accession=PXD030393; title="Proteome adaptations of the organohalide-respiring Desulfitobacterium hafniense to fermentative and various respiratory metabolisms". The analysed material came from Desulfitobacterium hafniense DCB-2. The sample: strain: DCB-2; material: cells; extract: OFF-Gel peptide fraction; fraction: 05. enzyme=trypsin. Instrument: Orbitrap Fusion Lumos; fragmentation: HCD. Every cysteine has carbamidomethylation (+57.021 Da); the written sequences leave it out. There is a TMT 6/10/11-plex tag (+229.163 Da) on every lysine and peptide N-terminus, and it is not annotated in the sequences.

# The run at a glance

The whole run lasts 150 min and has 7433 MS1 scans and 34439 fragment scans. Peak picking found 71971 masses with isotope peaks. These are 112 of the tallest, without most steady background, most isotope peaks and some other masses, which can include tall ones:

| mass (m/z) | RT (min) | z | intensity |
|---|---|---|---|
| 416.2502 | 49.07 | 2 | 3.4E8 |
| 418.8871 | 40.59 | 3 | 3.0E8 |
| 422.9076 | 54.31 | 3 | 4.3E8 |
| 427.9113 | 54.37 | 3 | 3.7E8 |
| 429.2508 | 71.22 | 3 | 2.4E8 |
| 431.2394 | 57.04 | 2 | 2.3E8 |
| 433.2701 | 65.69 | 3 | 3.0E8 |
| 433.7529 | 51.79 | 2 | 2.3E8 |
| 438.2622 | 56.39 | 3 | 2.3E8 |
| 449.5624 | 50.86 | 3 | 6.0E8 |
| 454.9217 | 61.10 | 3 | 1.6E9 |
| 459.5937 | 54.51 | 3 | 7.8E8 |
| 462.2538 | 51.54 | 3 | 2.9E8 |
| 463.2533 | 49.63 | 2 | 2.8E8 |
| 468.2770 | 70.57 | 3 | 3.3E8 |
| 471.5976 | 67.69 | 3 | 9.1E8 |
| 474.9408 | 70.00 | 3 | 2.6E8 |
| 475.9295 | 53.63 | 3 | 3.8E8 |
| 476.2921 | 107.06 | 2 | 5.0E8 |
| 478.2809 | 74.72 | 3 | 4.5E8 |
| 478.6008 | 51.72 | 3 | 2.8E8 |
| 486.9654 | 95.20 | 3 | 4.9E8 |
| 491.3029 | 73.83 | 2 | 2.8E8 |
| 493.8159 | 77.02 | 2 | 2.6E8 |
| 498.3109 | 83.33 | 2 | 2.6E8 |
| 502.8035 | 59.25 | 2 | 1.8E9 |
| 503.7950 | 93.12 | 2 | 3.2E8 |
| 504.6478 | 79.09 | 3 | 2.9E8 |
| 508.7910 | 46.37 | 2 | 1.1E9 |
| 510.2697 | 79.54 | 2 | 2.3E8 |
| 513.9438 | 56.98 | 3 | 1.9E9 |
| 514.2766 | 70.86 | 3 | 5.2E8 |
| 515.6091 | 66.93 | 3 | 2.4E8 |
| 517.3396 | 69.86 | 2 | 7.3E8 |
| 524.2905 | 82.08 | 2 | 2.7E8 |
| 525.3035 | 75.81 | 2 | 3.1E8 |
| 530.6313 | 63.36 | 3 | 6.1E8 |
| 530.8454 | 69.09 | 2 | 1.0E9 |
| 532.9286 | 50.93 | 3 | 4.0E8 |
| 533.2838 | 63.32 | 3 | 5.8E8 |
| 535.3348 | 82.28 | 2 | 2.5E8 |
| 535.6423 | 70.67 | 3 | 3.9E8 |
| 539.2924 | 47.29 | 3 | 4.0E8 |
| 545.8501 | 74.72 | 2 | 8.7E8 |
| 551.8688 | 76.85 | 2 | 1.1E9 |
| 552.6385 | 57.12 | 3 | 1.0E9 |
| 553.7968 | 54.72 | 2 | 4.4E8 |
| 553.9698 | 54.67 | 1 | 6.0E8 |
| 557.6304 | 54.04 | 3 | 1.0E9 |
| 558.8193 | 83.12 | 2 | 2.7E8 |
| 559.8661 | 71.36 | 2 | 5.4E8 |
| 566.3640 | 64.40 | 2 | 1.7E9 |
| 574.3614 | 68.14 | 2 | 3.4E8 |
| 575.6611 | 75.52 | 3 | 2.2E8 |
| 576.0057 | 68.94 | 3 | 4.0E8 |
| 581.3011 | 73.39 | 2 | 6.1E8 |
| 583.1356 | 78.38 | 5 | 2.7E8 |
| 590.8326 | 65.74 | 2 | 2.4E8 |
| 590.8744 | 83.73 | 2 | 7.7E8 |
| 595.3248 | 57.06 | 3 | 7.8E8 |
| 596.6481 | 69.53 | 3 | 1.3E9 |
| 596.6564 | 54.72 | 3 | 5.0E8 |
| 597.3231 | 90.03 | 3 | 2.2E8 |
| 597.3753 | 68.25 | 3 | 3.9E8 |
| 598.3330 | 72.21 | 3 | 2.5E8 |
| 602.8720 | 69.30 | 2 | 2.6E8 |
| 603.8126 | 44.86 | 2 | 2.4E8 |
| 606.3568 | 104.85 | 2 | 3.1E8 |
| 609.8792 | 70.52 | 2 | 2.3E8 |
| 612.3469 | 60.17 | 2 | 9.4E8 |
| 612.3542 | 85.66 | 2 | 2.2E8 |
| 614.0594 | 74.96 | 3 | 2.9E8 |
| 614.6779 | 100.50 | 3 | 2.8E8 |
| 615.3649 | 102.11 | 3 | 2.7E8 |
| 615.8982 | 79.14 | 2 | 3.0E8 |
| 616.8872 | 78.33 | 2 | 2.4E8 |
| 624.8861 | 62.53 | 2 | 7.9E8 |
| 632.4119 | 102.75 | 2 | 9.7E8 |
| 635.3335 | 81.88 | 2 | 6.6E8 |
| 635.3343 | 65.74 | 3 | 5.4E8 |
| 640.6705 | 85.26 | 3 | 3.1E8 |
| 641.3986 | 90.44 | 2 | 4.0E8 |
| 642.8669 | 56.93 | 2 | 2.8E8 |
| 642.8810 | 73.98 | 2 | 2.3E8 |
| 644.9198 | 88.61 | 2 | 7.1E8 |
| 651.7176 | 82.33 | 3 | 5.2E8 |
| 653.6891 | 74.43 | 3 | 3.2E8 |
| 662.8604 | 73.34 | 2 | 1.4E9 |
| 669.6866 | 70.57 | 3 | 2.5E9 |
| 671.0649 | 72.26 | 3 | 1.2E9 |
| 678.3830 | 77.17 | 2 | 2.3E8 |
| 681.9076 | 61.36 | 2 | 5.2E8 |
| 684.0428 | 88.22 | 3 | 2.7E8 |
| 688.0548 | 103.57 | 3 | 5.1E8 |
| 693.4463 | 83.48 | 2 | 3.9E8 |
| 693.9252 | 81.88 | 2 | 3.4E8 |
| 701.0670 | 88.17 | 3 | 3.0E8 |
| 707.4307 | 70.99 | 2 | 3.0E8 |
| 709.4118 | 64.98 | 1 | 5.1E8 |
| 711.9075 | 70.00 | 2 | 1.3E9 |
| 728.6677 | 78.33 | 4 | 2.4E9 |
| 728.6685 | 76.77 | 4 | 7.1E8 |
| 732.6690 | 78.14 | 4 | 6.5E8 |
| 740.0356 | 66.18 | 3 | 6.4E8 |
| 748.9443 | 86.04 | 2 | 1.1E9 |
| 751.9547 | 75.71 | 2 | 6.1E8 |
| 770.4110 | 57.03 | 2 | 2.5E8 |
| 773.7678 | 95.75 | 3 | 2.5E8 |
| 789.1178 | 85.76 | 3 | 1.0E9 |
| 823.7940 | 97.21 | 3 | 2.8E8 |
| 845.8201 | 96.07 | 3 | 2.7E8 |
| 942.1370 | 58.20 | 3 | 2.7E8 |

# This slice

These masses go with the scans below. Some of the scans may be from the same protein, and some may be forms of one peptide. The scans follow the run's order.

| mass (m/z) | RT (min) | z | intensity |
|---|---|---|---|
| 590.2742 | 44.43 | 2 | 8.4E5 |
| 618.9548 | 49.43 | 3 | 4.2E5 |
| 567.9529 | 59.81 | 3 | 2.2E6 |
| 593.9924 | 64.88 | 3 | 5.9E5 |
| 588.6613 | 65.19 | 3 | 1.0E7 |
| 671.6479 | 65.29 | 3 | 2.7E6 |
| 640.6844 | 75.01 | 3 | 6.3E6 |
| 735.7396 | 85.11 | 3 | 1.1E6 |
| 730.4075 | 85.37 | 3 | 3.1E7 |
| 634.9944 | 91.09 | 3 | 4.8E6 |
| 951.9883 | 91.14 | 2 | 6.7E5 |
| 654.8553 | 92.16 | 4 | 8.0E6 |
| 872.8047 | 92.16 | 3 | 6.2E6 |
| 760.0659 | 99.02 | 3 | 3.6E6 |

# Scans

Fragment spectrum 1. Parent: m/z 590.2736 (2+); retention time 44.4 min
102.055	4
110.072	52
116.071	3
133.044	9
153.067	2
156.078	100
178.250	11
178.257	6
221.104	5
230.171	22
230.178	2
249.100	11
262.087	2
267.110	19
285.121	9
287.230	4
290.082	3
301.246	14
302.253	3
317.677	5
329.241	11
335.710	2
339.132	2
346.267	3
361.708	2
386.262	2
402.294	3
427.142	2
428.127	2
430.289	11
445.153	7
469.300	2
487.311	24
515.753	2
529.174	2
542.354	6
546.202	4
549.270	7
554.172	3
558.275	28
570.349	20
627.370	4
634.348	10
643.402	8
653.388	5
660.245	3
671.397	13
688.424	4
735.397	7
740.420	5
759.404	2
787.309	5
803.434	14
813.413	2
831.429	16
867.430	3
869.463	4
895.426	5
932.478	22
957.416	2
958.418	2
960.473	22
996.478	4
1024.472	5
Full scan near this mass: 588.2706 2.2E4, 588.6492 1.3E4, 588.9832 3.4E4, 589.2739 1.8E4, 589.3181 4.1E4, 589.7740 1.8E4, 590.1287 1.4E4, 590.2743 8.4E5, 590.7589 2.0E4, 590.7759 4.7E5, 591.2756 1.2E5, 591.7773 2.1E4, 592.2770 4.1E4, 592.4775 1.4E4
Identified fragments: 156.08 y1 +H | 285.12 y2 +E | 445.15 y3 +C | 546.20 y4 +T | 329.24 b1 +V | 430.29 b2 +T | 487.31 b3 +G | 634.35 b4 +M[Oxidation] | 735.40 b5 +T | 895.43 b6 +C | 1024.47 b7 +E | 267.11 y2-H2O | 427.14 y3-H2O | 787.31 y7-CH4SO | 469.30 b3-H2O | 570.35 b4-CH4SO | 671.40 b5-CH4SO | 831.43 b6-CH4SO | 960.47 b7-CH4SO | 301.25 a1 | 402.29 a2 | 867.43 a6 | 996.48 a7 | 558.28 prec-CH4SO++ | 262.09 TC internal | 290.08 CE internal | 102.06 imm. E | 110.07 imm. H | 133.04 imm. C(cam) | 230.17 intact tag
Best hit: VTGM[Oxidation]TCEH
Estimated confidence: 99%
Runners-up: none in contention
Source protein: Copper-exporting P-type ATPase (Dhaf_3727, B8FRI3)

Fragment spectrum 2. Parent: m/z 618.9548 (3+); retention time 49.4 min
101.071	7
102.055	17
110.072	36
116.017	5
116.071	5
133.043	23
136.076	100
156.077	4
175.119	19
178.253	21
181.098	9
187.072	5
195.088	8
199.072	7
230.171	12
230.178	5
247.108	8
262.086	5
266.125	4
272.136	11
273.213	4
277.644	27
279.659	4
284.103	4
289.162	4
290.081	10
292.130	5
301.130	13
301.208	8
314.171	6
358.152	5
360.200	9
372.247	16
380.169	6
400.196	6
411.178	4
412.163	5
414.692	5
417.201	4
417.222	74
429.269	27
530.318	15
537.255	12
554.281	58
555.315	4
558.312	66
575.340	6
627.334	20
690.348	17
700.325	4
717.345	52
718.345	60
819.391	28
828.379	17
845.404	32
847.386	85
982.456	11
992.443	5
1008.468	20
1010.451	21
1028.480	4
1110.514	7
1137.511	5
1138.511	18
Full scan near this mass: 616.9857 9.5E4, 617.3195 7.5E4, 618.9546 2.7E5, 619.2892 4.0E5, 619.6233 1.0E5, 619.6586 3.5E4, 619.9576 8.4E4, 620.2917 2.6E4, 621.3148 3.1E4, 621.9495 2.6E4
Identified fragments: 175.12 y1 +R | 289.16 y2 +N | 360.20 y3 +A | 417.22 y4 +G | 554.28 y5 +H | 277.64 y5++ | 717.35 y6 +Y | 845.40 y7 +Q | 1008.47 y8 +Y | 1137.51 y9 +E | 301.21 b1 +A | 372.25 b2 +A | 429.27 b3 +G | 558.31 b4 +E | 718.35 b5 +C | 847.39 b6 +E | 1010.45 b7 +Y | 1138.51 b8 +Q | 272.14 y2-NH3 | 400.20 y4-NH3 | 537.26 y5-NH3 | 828.38 y7-NH3 | 414.69 y7-NH3++ | 700.33 b5-H2O | 992.44 b7-H2O | 273.21 a1 | 530.32 a4 | 690.35 a5 | 819.39 a6 | 982.46 a7 | 1110.51 a8 | 187.07 GE internal | 195.09 HG internal | 262.09 EC-CO internal | 266.13 HGA internal | 290.08 EC internal | 292.13 YQ internal | 301.13 YH internal | 358.15 YHG internal | 380.17 HGAN internal | 101.07 imm. Q | 102.06 imm. E | 110.07 imm. H | 133.04 imm. C(cam) | 136.08 imm. Y | 230.17 intact tag
Best hit: AAGECEYQYHGANR
Estimated confidence: 99%
Runners-up: none in contention
Source protein: succinate dehydrogenase (Dhaf_0744, B8FW22)

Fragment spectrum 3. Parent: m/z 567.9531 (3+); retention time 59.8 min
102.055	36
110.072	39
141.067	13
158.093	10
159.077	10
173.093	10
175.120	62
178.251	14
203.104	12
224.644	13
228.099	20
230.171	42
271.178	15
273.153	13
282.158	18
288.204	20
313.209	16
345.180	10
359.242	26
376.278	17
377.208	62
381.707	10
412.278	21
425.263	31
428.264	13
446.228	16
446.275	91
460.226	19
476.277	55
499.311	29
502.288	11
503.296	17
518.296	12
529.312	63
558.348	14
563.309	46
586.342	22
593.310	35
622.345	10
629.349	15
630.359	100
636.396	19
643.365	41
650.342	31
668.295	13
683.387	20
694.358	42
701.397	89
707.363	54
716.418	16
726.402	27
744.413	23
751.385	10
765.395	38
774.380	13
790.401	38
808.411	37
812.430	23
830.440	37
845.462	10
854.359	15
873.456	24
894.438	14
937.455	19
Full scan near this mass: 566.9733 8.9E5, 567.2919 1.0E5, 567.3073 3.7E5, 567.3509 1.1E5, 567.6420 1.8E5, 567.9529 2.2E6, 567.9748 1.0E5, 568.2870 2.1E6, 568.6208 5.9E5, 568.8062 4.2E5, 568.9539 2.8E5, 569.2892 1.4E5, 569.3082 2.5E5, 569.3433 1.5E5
Identified fragments: 175.12 y1 +R | 288.20 y2 +L | 359.24 y3 +A | 446.28 y4 +S | 593.31 y5 +M[Oxidation] | 694.36 y6 +T | 765.40 y7 +A | 894.44 y8 +E | 377.21 b1 +M[Oxidation] | 476.28 b2 +V | 563.31 b3 +S | 650.34 b4 +S | 707.36 b5 +G | 808.41 b6 +T | 937.46 b7 +E | 158.09 y1-NH3 | 271.18 y2-NH3 | 428.26 y4-H2O | 529.31 y5-CH4SO | 630.36 y6-CH4SO | 701.40 y7-CH4SO | 830.44 y8-CH4SO | 412.28 b2-CH4SO | 499.31 b3-CH4SO | 586.34 b4-CH4SO | 643.37 b5-CH4SO | 744.41 b6-CH4SO | 790.40 b6-H2O | 873.46 b7-CH4SO | 622.35 a4 | 141.07 GT-H2O internal | 159.08 GT internal | 173.09 AT internal | 102.06 imm. E | 230.17 intact tag
Best hit: M[Oxidation]VSSGTEATM[Oxidation]SALR
Estimated confidence: 99%
Runners-up: none in contention
Source protein: Glutamate-1-semialdehyde 2,1-aminomutase (hemL, B8G2L6)

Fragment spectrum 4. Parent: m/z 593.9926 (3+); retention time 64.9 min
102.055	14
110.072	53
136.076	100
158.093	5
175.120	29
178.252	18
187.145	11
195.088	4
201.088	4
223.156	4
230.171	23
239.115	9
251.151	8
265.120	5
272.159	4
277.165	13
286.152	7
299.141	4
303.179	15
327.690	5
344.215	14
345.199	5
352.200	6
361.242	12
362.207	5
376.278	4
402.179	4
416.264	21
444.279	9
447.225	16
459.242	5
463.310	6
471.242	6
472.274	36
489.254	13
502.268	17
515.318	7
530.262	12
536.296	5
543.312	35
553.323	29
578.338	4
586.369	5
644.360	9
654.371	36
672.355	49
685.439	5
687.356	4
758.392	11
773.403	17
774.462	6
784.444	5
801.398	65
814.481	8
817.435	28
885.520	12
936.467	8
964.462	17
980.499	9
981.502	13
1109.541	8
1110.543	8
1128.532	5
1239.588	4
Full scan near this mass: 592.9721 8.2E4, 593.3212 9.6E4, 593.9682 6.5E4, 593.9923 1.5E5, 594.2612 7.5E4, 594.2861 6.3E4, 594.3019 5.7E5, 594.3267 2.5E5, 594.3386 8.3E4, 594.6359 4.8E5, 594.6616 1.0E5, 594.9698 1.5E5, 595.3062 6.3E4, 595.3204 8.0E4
Identified fragments: -
Best hit: not identified

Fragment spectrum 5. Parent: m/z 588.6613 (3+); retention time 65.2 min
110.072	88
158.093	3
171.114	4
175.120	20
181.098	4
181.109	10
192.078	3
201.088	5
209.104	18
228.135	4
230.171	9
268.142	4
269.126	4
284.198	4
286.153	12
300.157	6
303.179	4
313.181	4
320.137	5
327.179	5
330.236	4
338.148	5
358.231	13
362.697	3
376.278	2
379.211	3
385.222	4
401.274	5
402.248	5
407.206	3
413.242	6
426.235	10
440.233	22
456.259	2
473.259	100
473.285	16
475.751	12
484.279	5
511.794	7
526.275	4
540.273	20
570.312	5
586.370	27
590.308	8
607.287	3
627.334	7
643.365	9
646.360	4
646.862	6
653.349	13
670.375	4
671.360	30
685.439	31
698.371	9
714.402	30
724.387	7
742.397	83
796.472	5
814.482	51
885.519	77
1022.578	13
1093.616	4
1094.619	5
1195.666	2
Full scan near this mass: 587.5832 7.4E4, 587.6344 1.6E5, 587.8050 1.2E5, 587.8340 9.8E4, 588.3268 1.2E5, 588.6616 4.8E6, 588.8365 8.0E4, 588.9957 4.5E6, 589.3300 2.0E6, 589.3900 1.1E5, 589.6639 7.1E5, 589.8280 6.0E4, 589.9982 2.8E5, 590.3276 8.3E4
Identified fragments: 175.12 y1 +R | 303.18 y2 +Q | 402.25 y3 +V | 473.29 y4 +A | 586.37 y5 +L | 685.44 y6 +V | 814.48 y7 +E | 885.52 y8 +A | 1022.58 y9 +H | 511.79 y9++ | 1093.62 y10 +A | 646.36 y12++ +PT | 358.23 b1 +Q | 473.26 b2 +D | 570.31 b3 +P | 671.36 b4 +T | 742.40 b5 +A | 440.23 b6++ +H | 475.75 b7++ +A | 540.27 b8++ +E | 158.09 y1-NH3 | 286.15 y2-NH3 | 385.22 y3-NH3 | 456.26 y4-NH3 | 796.47 y7-H2O | 653.35 b4-H2O | 724.39 b5-H2O | 330.24 a1 | 643.37 a4 | 714.40 a5 | 171.11 AV internal | 181.11 AH-CO internal | 201.09 AE internal | 209.10 AH internal | 228.14 VQ internal | 284.20 VLA internal | 300.16 AEV internal | 320.14 HAE-H2O internal | 338.15 HAE internal | 407.21 PTAH internal | 413.24 AEVL internal | 607.29 PTAHAE internal | 110.07 imm. H | 230.17 intact tag | 646.86 y12++ isotope | 1094.62 y10 isotope
Best hit: QDPTAHAEVLAVQR
Estimated confidence: 99%
Runners-up: none in contention
Source protein: tRNA-specific adenosine deaminase (tadA, B8FXX4)

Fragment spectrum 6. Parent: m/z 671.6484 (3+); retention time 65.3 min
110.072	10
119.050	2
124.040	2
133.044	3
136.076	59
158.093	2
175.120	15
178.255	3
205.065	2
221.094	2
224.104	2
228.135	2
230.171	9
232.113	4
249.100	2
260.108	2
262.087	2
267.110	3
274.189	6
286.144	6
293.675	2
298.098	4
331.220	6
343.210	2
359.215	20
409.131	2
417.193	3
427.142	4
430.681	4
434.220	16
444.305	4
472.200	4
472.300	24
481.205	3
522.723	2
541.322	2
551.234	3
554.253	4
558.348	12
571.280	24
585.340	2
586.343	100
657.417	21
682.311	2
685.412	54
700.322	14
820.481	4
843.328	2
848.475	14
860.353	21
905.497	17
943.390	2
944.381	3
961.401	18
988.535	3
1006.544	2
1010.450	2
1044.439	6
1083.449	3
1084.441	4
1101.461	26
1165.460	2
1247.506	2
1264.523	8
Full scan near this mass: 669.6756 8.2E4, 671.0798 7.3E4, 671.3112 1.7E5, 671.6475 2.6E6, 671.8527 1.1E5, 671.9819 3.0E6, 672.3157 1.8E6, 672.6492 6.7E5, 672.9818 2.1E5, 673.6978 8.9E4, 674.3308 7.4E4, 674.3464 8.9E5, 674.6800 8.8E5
Identified fragments: 175.12 y1 +R | 274.19 y2 +V | 434.22 y3 +C | 571.28 y4 +H | 286.14 y4++ | 700.32 y5 +E | 860.35 y6 +C | 430.68 y6++ | 961.40 y7 +T | 481.21 y7++ | 1165.46 y9 +GM[Oxidation] | 359.22 b1 +E | 472.30 b2 +L | 586.34 b3 +N | 685.41 b4 +V | 848.48 b5 +Y | 905.50 b6 +G | 158.09 y1-NH3 | 417.19 y3-NH3 | 554.25 y4-NH3 | 682.31 y5-H2O | 843.33 y6-NH3 | 943.39 y7-H2O | 944.38 y7-NH3 | 472.20 y7-H2O++ | 1044.44 y8-CH4SO | 1101.46 y9-CH4SO | 1264.52 y10-CH4SO | 988.54 b7-CH4SO | 331.22 a1 | 444.31 a2 | 558.35 a3 | 657.42 a4 | 820.48 a5 | 205.07 GM[Oxidation] internal | 221.09 YG internal | 228.14 LN internal | 232.11 CV-CO internal | 249.10 EH-H2O internal | 260.11 CV internal | 262.09 TC internal | 267.11 EH internal | 298.10 HC internal | 409.13 CEH-H2O internal | 427.14 CEH internal | 110.07 imm. H | 133.04 imm. C(cam) | 136.08 imm. Y | 230.17 intact tag
Best hit: ELNVYGM[Oxidation]TCEHCVR
Estimated confidence: 99%
Runners-up: none in contention
Source protein: Copper-exporting P-type ATPase (Dhaf_3727, B8FRI3)

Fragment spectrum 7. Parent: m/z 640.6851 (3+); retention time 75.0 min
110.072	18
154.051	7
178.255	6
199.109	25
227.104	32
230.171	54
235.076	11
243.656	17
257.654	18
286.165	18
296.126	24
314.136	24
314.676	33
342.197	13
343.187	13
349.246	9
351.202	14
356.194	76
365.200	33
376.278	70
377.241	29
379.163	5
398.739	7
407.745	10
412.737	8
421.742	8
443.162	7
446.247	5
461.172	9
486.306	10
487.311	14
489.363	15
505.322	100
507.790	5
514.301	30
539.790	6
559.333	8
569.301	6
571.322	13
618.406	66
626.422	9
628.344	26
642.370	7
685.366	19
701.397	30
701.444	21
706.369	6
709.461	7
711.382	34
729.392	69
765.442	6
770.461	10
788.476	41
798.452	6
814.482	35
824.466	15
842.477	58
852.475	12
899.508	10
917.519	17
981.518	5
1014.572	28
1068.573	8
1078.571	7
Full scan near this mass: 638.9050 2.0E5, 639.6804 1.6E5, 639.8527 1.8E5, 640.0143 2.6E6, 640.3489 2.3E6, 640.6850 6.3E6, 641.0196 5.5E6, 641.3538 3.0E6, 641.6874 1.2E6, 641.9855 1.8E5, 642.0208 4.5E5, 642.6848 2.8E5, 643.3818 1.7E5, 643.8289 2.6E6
Identified fragments: 376.28 y1 +K | 505.32 y2 +E | 618.41 y3 +I | 765.44 y4 +M[Oxidation] | 852.48 y5 +S | 981.52 y6 +E | 1078.57 y7 +P | 539.79 y7++ | 377.24 b1 +F | 514.30 b2 +H | 257.65 b2++ | 571.32 b3 +G | 286.17 b3++ | 628.34 b4 +G | 314.68 b4++ | 729.39 b5 +T | 365.20 b5++ | 842.48 b6 +L | 421.74 b6++ | 1068.57 b8 +PE | 487.31 y2-H2O | 701.44 y4-CH4SO | 788.48 y5-CH4SO | 917.52 y6-CH4SO | 1014.57 y7-CH4SO | 507.79 y7-CH4SO++ | 711.38 b5-H2O | 356.19 b5-H2O++ | 824.47 b6-H2O | 412.74 b6-H2O++ | 569.30 b9-H2O++ | 349.25 a1 | 486.31 a2 | 701.40 a5 | 814.48 a6 | 199.11 PE-CO internal | 227.10 PE internal | 235.08 SM[Oxidation] internal | 296.13 PES-H2O internal | 314.14 PES internal | 461.17 PESM[Oxidation] internal | 110.07 imm. H | 230.17 intact tag
Best hit: FHGGTLPESM[Oxidation]IEK
Estimated confidence: 99%
Runners-up: none in contention
Source protein: Methylated-DNA--protein-cysteine methyltransferase (Dhaf_4647, B8FXP5)

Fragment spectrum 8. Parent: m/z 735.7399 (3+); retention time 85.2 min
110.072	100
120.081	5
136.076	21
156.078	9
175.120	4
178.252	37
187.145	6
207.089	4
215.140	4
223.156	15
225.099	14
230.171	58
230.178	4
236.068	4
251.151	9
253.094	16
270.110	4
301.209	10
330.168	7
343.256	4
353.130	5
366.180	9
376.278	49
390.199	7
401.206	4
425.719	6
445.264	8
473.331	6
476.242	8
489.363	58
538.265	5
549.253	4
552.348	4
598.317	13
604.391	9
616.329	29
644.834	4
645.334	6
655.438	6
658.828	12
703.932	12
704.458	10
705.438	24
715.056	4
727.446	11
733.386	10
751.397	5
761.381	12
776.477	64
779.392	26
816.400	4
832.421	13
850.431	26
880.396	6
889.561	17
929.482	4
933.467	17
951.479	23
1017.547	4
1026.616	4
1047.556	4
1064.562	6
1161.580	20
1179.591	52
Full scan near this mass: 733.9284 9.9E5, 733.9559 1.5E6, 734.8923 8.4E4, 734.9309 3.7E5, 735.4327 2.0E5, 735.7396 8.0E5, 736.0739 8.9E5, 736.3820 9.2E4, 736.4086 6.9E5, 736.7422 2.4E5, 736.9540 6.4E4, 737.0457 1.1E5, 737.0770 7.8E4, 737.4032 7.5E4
Identified fragments: -
Best hit: no reliable match

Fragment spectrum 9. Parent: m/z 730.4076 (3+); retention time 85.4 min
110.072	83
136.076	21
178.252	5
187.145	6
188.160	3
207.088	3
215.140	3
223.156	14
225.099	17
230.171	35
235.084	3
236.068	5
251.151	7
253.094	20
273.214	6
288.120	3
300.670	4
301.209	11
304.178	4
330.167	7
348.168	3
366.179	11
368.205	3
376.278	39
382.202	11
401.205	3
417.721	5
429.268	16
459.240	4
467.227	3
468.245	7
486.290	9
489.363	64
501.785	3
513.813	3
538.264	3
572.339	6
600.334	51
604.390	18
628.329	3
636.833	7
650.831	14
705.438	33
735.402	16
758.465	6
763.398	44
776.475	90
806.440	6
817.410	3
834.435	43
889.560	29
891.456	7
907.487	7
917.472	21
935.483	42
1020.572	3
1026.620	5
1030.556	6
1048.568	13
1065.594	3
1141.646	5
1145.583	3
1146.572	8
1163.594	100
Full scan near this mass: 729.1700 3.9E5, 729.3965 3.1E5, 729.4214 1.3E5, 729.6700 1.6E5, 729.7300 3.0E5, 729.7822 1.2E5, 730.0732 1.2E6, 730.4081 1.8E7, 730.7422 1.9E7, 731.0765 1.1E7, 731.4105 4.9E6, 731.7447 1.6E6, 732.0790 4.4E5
Identified fragments: 376.28 y1 +K | 489.36 y2 +I | 604.39 y3 +D | 705.44 y4 +T | 776.48 y5 +A | 889.56 y6 +I | 1026.62 y7 +H | 513.81 y7++ | 1141.65 y8 +D | 301.21 b1 +A | 429.27 b2 +Q | 486.29 b3 +G | 600.33 b4 +N | 763.40 b5 +Y | 834.44 b6 +A | 935.48 b7 +T | 1048.57 b8 +I | 1163.59 b9 +D | 650.83 b10++ +H | 758.47 y5-H2O | 817.41 b6-NH3 | 917.47 b7-H2O | 1030.56 b8-H2O | 1145.58 b9-H2O | 1146.57 b9-NH3 | 273.21 a1 | 572.34 a4 | 735.40 a5 | 806.44 a6 | 907.49 a7 | 1020.57 a8 | 187.15 TI-CO internal | 215.14 TI internal | 223.16 HI-CO internal | 225.10 DH-CO internal | 251.15 HI internal | 253.09 DH internal | 288.12 ATD internal | 330.17 TID internal | 366.18 IDH internal | 401.21 ATID internal | 467.23 TIDH internal | 110.07 imm. H | 136.08 imm. Y | 230.17 intact tag
Best hit: AQGNYATIDHIATDIK
Estimated confidence: 99%
Runners-up: none in contention
Source protein: Coenzyme F420:L-glutamate ligase-like domain-containing protein (Dhaf_4913, B8G0H1)

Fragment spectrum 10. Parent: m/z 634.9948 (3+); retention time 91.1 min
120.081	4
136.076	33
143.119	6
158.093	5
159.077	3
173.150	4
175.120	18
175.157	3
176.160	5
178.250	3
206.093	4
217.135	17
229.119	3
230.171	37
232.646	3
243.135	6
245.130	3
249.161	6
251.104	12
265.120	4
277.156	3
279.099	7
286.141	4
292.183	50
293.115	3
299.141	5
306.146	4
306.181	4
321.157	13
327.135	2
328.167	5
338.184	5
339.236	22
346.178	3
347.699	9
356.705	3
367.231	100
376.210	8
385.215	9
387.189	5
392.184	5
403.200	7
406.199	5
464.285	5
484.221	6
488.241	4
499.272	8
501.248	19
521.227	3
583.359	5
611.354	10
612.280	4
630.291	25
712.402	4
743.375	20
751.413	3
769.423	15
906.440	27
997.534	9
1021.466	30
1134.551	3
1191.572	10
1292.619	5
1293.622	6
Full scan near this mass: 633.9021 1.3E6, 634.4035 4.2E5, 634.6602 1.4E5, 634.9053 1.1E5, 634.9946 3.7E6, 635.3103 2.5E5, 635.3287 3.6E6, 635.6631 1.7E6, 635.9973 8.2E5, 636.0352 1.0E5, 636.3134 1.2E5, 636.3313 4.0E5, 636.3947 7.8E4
Identified fragments: 175.12 y1 +R | 338.18 y2 +Y | 501.25 y3 +Y | 630.29 y4 +E | 743.38 y5 +I | 906.44 y6 +Y | 1021.47 y7 +D | 1134.55 y8 +I | 1191.57 y9 +G | 1292.62 y10 +T | 367.23 b1 +H | 464.29 b2 +P | 232.65 b2++ | 611.35 b3 +F | 306.18 b3++ | 712.40 b4 +T | 356.71 b4++ | 769.42 b5 +G | 385.22 b5++ | 997.53 b7 +ID | 499.27 b7++ | 158.09 y1-NH3 | 321.16 y2-NH3 | 484.22 y3-NH3 | 612.28 y4-H2O | 347.70 b4-H2O++ | 751.41 b5-H2O | 376.21 b5-H2O++ | 339.24 a1 | 583.36 a3 | 159.08 TG internal | 217.14 PF-CO internal | 229.12 ID internal | 243.14 IE internal | 245.13 PF internal | 249.16 YI-CO internal | 251.10 DY-CO internal | 265.12 EY-CO internal | 277.16 YI internal | 279.10 DY internal | 286.14 GID internal | 293.12 EY internal | 299.14 YY-CO internal | 306.15 FTG internal | 327.14 YY internal | 328.17 PFT-H2O internal | 346.18 PFT internal | 387.19 TGID internal | 392.18 IDY internal | 403.20 PFTG internal | 406.20 YIE internal | 521.23 DYIE internal | 120.08 imm. F | 136.08 imm. Y | 230.17 intact tag | 1293.62 y10 isotope
Best hit: HPFTGIDYIEYYR
Estimated confidence: 99%
Runners-up: none in contention
Source protein: Coenzyme F420:L-glutamate ligase-like domain-containing protein (Dhaf_4913, B8G0H1)

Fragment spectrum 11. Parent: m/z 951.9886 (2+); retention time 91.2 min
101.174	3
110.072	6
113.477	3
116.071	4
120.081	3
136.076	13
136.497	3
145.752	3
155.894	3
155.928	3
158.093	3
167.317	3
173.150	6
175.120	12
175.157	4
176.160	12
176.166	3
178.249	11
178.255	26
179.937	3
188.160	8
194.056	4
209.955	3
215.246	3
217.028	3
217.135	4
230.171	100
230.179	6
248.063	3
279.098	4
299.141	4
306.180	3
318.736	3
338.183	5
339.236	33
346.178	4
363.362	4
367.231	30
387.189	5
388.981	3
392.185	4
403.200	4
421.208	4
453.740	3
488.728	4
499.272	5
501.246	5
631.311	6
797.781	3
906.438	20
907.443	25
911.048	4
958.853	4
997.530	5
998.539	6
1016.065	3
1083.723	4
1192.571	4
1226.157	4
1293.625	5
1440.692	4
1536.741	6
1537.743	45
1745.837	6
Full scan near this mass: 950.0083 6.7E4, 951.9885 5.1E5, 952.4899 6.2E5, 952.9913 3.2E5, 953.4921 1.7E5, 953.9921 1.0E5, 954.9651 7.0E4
The same neutral mass as scan 10, at another charge and at about the same time. The peaks in common include that scan's b1, b7, b7++, y1, y2, y3 and y6.
Identified fragments: 175.12 y1 +R | 338.18 y2 +Y | 501.25 y3 +Y | 906.44 y6 +YIE | 1536.74 y12 | 367.23 b1 +H | 997.53 b7 | 499.27 b7++ | 158.09 y1-NH3 | 339.24 a1 | 346.18 PFT internal | 387.19 TGID internal | 392.19 IDY internal | 403.20 PFTG internal | 631.31 PFTGID internal | 110.07 imm. H | 120.08 imm. F | 136.08 imm. Y | 230.17 intact tag | 998.54 b7 isotope
Best hit: HPFTGIDYIEYYR
Estimated confidence: 90%
Runners-up: none in contention
Source protein: Coenzyme F420:L-glutamate ligase-like domain-containing protein (Dhaf_4913, B8G0H1)

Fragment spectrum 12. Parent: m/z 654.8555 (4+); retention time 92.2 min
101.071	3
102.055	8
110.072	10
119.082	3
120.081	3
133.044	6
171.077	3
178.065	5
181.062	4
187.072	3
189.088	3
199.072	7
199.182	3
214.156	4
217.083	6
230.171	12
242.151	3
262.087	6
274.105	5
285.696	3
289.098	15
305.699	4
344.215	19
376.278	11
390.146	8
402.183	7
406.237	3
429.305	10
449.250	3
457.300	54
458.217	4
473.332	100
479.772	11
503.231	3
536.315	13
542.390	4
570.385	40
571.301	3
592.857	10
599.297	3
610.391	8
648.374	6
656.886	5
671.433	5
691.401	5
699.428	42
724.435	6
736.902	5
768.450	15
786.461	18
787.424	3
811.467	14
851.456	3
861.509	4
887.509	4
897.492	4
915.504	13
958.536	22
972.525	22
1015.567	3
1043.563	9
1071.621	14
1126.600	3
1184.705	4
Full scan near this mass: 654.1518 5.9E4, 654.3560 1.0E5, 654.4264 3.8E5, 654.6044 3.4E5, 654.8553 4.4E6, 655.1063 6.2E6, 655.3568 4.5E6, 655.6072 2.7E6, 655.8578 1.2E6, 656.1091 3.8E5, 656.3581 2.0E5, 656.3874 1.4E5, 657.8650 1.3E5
Identified fragments: 376.28 y1 +K | 473.33 y2 +P | 610.39 y3 +H | 305.70 y3++ | 724.44 y4 +N | 242.15 y4+++ | 811.47 y5 +S | 406.24 y5++ | 958.54 y6 +F | 479.77 y6++ | 1071.62 y7 +I | 536.32 y7++ | 1184.71 y8 +I | 592.86 y8++ | 656.89 y9++ +Q | 736.90 y10++ +C | 787.42 y11++ +T | 851.46 y13++ +GA | 344.22 b1 +N | 457.30 b2 +L | 570.39 b3 +I | 699.43 b4 +E | 786.46 b5 +S | 915.50 b6 +E | 972.53 b7 +G | 1043.56 b8 +A | 648.37 y9-NH3++ | 768.45 b5-H2O | 897.49 b6-H2O | 1126.60 b9-H2O | 429.31 a2 | 542.39 a3 | 671.43 a4 | 887.51 a6 | 1015.57 a8 | 187.07 EG internal | 189.09 ES-CO internal | 199.07 ES-H2O internal | 217.08 ES internal | 262.09 TC internal | 274.11 SEG internal | 289.10 CQ internal | 390.15 TCQ internal | 402.18 CQI internal | 503.23 TCQI internal | 101.07 imm. Q | 102.06 imm. E | 110.07 imm. H | 120.08 imm. F | 133.04 imm. C(cam) | 230.17 intact tag
Best hit: NLIESEGATCQIIFSNHPK
Estimated confidence: 99%
Runners-up: none in contention
Source protein: Coenzyme F420:L-glutamate ligase-like domain-containing protein (Dhaf_4913, B8G0H1)

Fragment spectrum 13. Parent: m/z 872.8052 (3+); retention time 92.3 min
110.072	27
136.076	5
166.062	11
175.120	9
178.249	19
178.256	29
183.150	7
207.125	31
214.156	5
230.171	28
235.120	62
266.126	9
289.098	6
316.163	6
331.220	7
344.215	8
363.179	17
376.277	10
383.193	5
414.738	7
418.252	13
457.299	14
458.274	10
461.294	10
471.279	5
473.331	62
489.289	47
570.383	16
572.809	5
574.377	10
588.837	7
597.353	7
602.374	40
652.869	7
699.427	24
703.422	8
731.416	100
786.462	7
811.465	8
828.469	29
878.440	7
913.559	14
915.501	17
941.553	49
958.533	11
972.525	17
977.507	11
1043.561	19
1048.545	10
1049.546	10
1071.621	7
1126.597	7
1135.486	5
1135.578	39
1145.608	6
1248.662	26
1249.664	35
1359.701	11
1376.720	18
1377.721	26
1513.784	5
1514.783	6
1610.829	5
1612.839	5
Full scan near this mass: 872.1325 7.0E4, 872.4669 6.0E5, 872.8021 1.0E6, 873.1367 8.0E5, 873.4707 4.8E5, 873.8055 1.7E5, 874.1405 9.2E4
Same neutral mass as scan 12, in a different charge state and at about the same time. Shared peaks include that scan's b6, b7, b8, y1, y2, y5, y6 and y7.
Identified fragments: 376.28 y1 +K | 473.33 y2 +P | 811.47 y5 +SNH | 958.53 y6 +F | 1071.62 y7 +I | 344.22 b1 +N | 457.30 b2 +L | 570.38 b3 +I | 699.43 b4 +E | 786.46 b5 +S | 915.50 b6 +E | 972.53 b7 +G | 1043.56 b8 +A | 1126.60 b9-H2O | 110.07 imm. H | 230.17 intact tag
Best hit: NLIESEGATCQIIFSNHPK
Estimated confidence: 99%
Runners-up: none in contention
Source protein: Coenzyme F420:L-glutamate ligase-like domain-containing protein (Dhaf_4913, B8G0H1)

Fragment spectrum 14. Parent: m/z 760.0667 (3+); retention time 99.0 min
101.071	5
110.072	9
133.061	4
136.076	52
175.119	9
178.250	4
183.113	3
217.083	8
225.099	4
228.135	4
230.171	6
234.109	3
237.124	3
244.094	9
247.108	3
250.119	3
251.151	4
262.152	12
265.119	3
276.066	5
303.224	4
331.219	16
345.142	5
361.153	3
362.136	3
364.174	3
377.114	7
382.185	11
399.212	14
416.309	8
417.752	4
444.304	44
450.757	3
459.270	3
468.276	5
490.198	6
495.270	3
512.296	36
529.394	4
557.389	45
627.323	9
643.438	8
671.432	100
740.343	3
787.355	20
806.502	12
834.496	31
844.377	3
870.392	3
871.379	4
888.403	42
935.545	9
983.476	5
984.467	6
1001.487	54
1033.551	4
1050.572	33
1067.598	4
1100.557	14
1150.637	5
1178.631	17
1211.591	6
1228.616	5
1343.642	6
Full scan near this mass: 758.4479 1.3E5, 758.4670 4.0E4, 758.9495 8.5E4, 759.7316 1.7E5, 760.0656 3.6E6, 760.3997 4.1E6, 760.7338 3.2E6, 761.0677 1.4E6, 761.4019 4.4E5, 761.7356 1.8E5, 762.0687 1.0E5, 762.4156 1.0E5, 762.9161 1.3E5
Identified fragments: 175.12 y1 +R | 262.15 y2 +S | 399.21 y3 +H | 512.30 y4 +I | 627.32 y5 +D | 787.36 y6 +C | 888.40 y7 +T | 1001.49 y8 +L | 1100.56 y9 +V | 1228.62 y10 +Q | 1343.64 y11 +D | 331.22 b1 +T | 444.30 b2 +I | 557.39 b3 +L | 671.43 b4 +N | 834.50 b5 +Y | 935.55 b6 +T | 1050.57 b7 +D | 1178.63 b8 +Q | 382.19 y3-NH3 | 495.27 y4-NH3 | 870.39 y7-H2O | 871.38 y7-NH3 | 983.48 y8-H2O | 984.47 y8-NH3 | 1211.59 y10-NH3 | 1033.55 b7-NH3 | 303.22 a1 | 416.31 a2 | 529.39 a3 | 643.44 a4 | 806.50 a5 | 1150.64 a8 | 217.08 TD internal | 225.10 HS internal | 228.14 LN internal | 237.12 YT-CO internal | 244.09 DQ internal | 247.11 YT-H2O internal | 251.15 IH internal | 265.12 YT internal | 276.07 CD internal | 345.14 TDQ internal | 377.11 TCD internal | 490.20 LTCD internal | 101.07 imm. Q | 110.07 imm. H | 136.08 imm. Y | 230.17 intact tag
Best hit: TILNYTDQVLTCDIHSR
Estimated confidence: 99%
Runners-up: none in contention
Source protein: Coenzyme F420:L-glutamate ligase-like domain-containing protein (Dhaf_4913, B8G0H1)

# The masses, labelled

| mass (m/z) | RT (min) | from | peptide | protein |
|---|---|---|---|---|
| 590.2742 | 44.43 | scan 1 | VTGM[Oxidation]TCEH | Copper-exporting P-type ATPase (B8FRI3) |
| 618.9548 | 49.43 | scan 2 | AAGECEYQYHGANR | succinate dehydrogenase (B8FW22) |
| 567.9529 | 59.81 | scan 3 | M[Oxidation]VSSGTEATM[Oxidation]SALR | hemL |
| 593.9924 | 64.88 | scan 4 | unlabelled | - |
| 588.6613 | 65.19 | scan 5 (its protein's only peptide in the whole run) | QDPTAHAEVLAVQR | tadA (rests on one peptide) |
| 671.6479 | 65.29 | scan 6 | ELNVYGM[Oxidation]TCEHCVR | Copper-exporting P-type ATPase (B8FRI3) |
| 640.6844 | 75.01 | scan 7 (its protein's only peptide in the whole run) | FHGGTLPESM[Oxidation]IEK | Methylated-DNA--protein-cysteine methyltransferase (B8FXP5) (rests on one peptide) |
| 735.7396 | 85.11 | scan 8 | unlabelled | - |
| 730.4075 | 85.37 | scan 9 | AQGNYATIDHIATDIK | Coenzyme F420:L-glutamate ligase-like domain-containing protein (B8G0H1) |
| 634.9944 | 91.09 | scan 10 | HPFTGIDYIEYYR | Coenzyme F420:L-glutamate ligase-like domain-containing protein (B8G0H1) |
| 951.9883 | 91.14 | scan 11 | HPFTGIDYIEYYR | Coenzyme F420:L-glutamate ligase-like domain-containing protein (B8G0H1) |
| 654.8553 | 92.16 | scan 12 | NLIESEGATCQIIFSNHPK | Coenzyme F420:L-glutamate ligase-like domain-containing protein (B8G0H1) |
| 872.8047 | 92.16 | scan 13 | NLIESEGATCQIIFSNHPK | Coenzyme F420:L-glutamate ligase-like domain-containing protein (B8G0H1) |
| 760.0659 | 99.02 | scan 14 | TILNYTDQVLTCDIHSR | Coenzyme F420:L-glutamate ligase-like domain-containing protein (B8G0H1) |

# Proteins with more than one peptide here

- Scans 1 and 6: 2 peptides of Copper-exporting P-type ATPase (Dhaf_3727, B8FRI3). These scans cover residues 10-17 and 90-103 of its 976 residues.
- Scans 9, 10, 11, 12, 13 and 14: 4 peptides of Coenzyme F420:L-glutamate ligase-like domain-containing protein (Dhaf_4913, B8G0H1). These scans cover residues 58-73 and 154-202 of its 396 residues.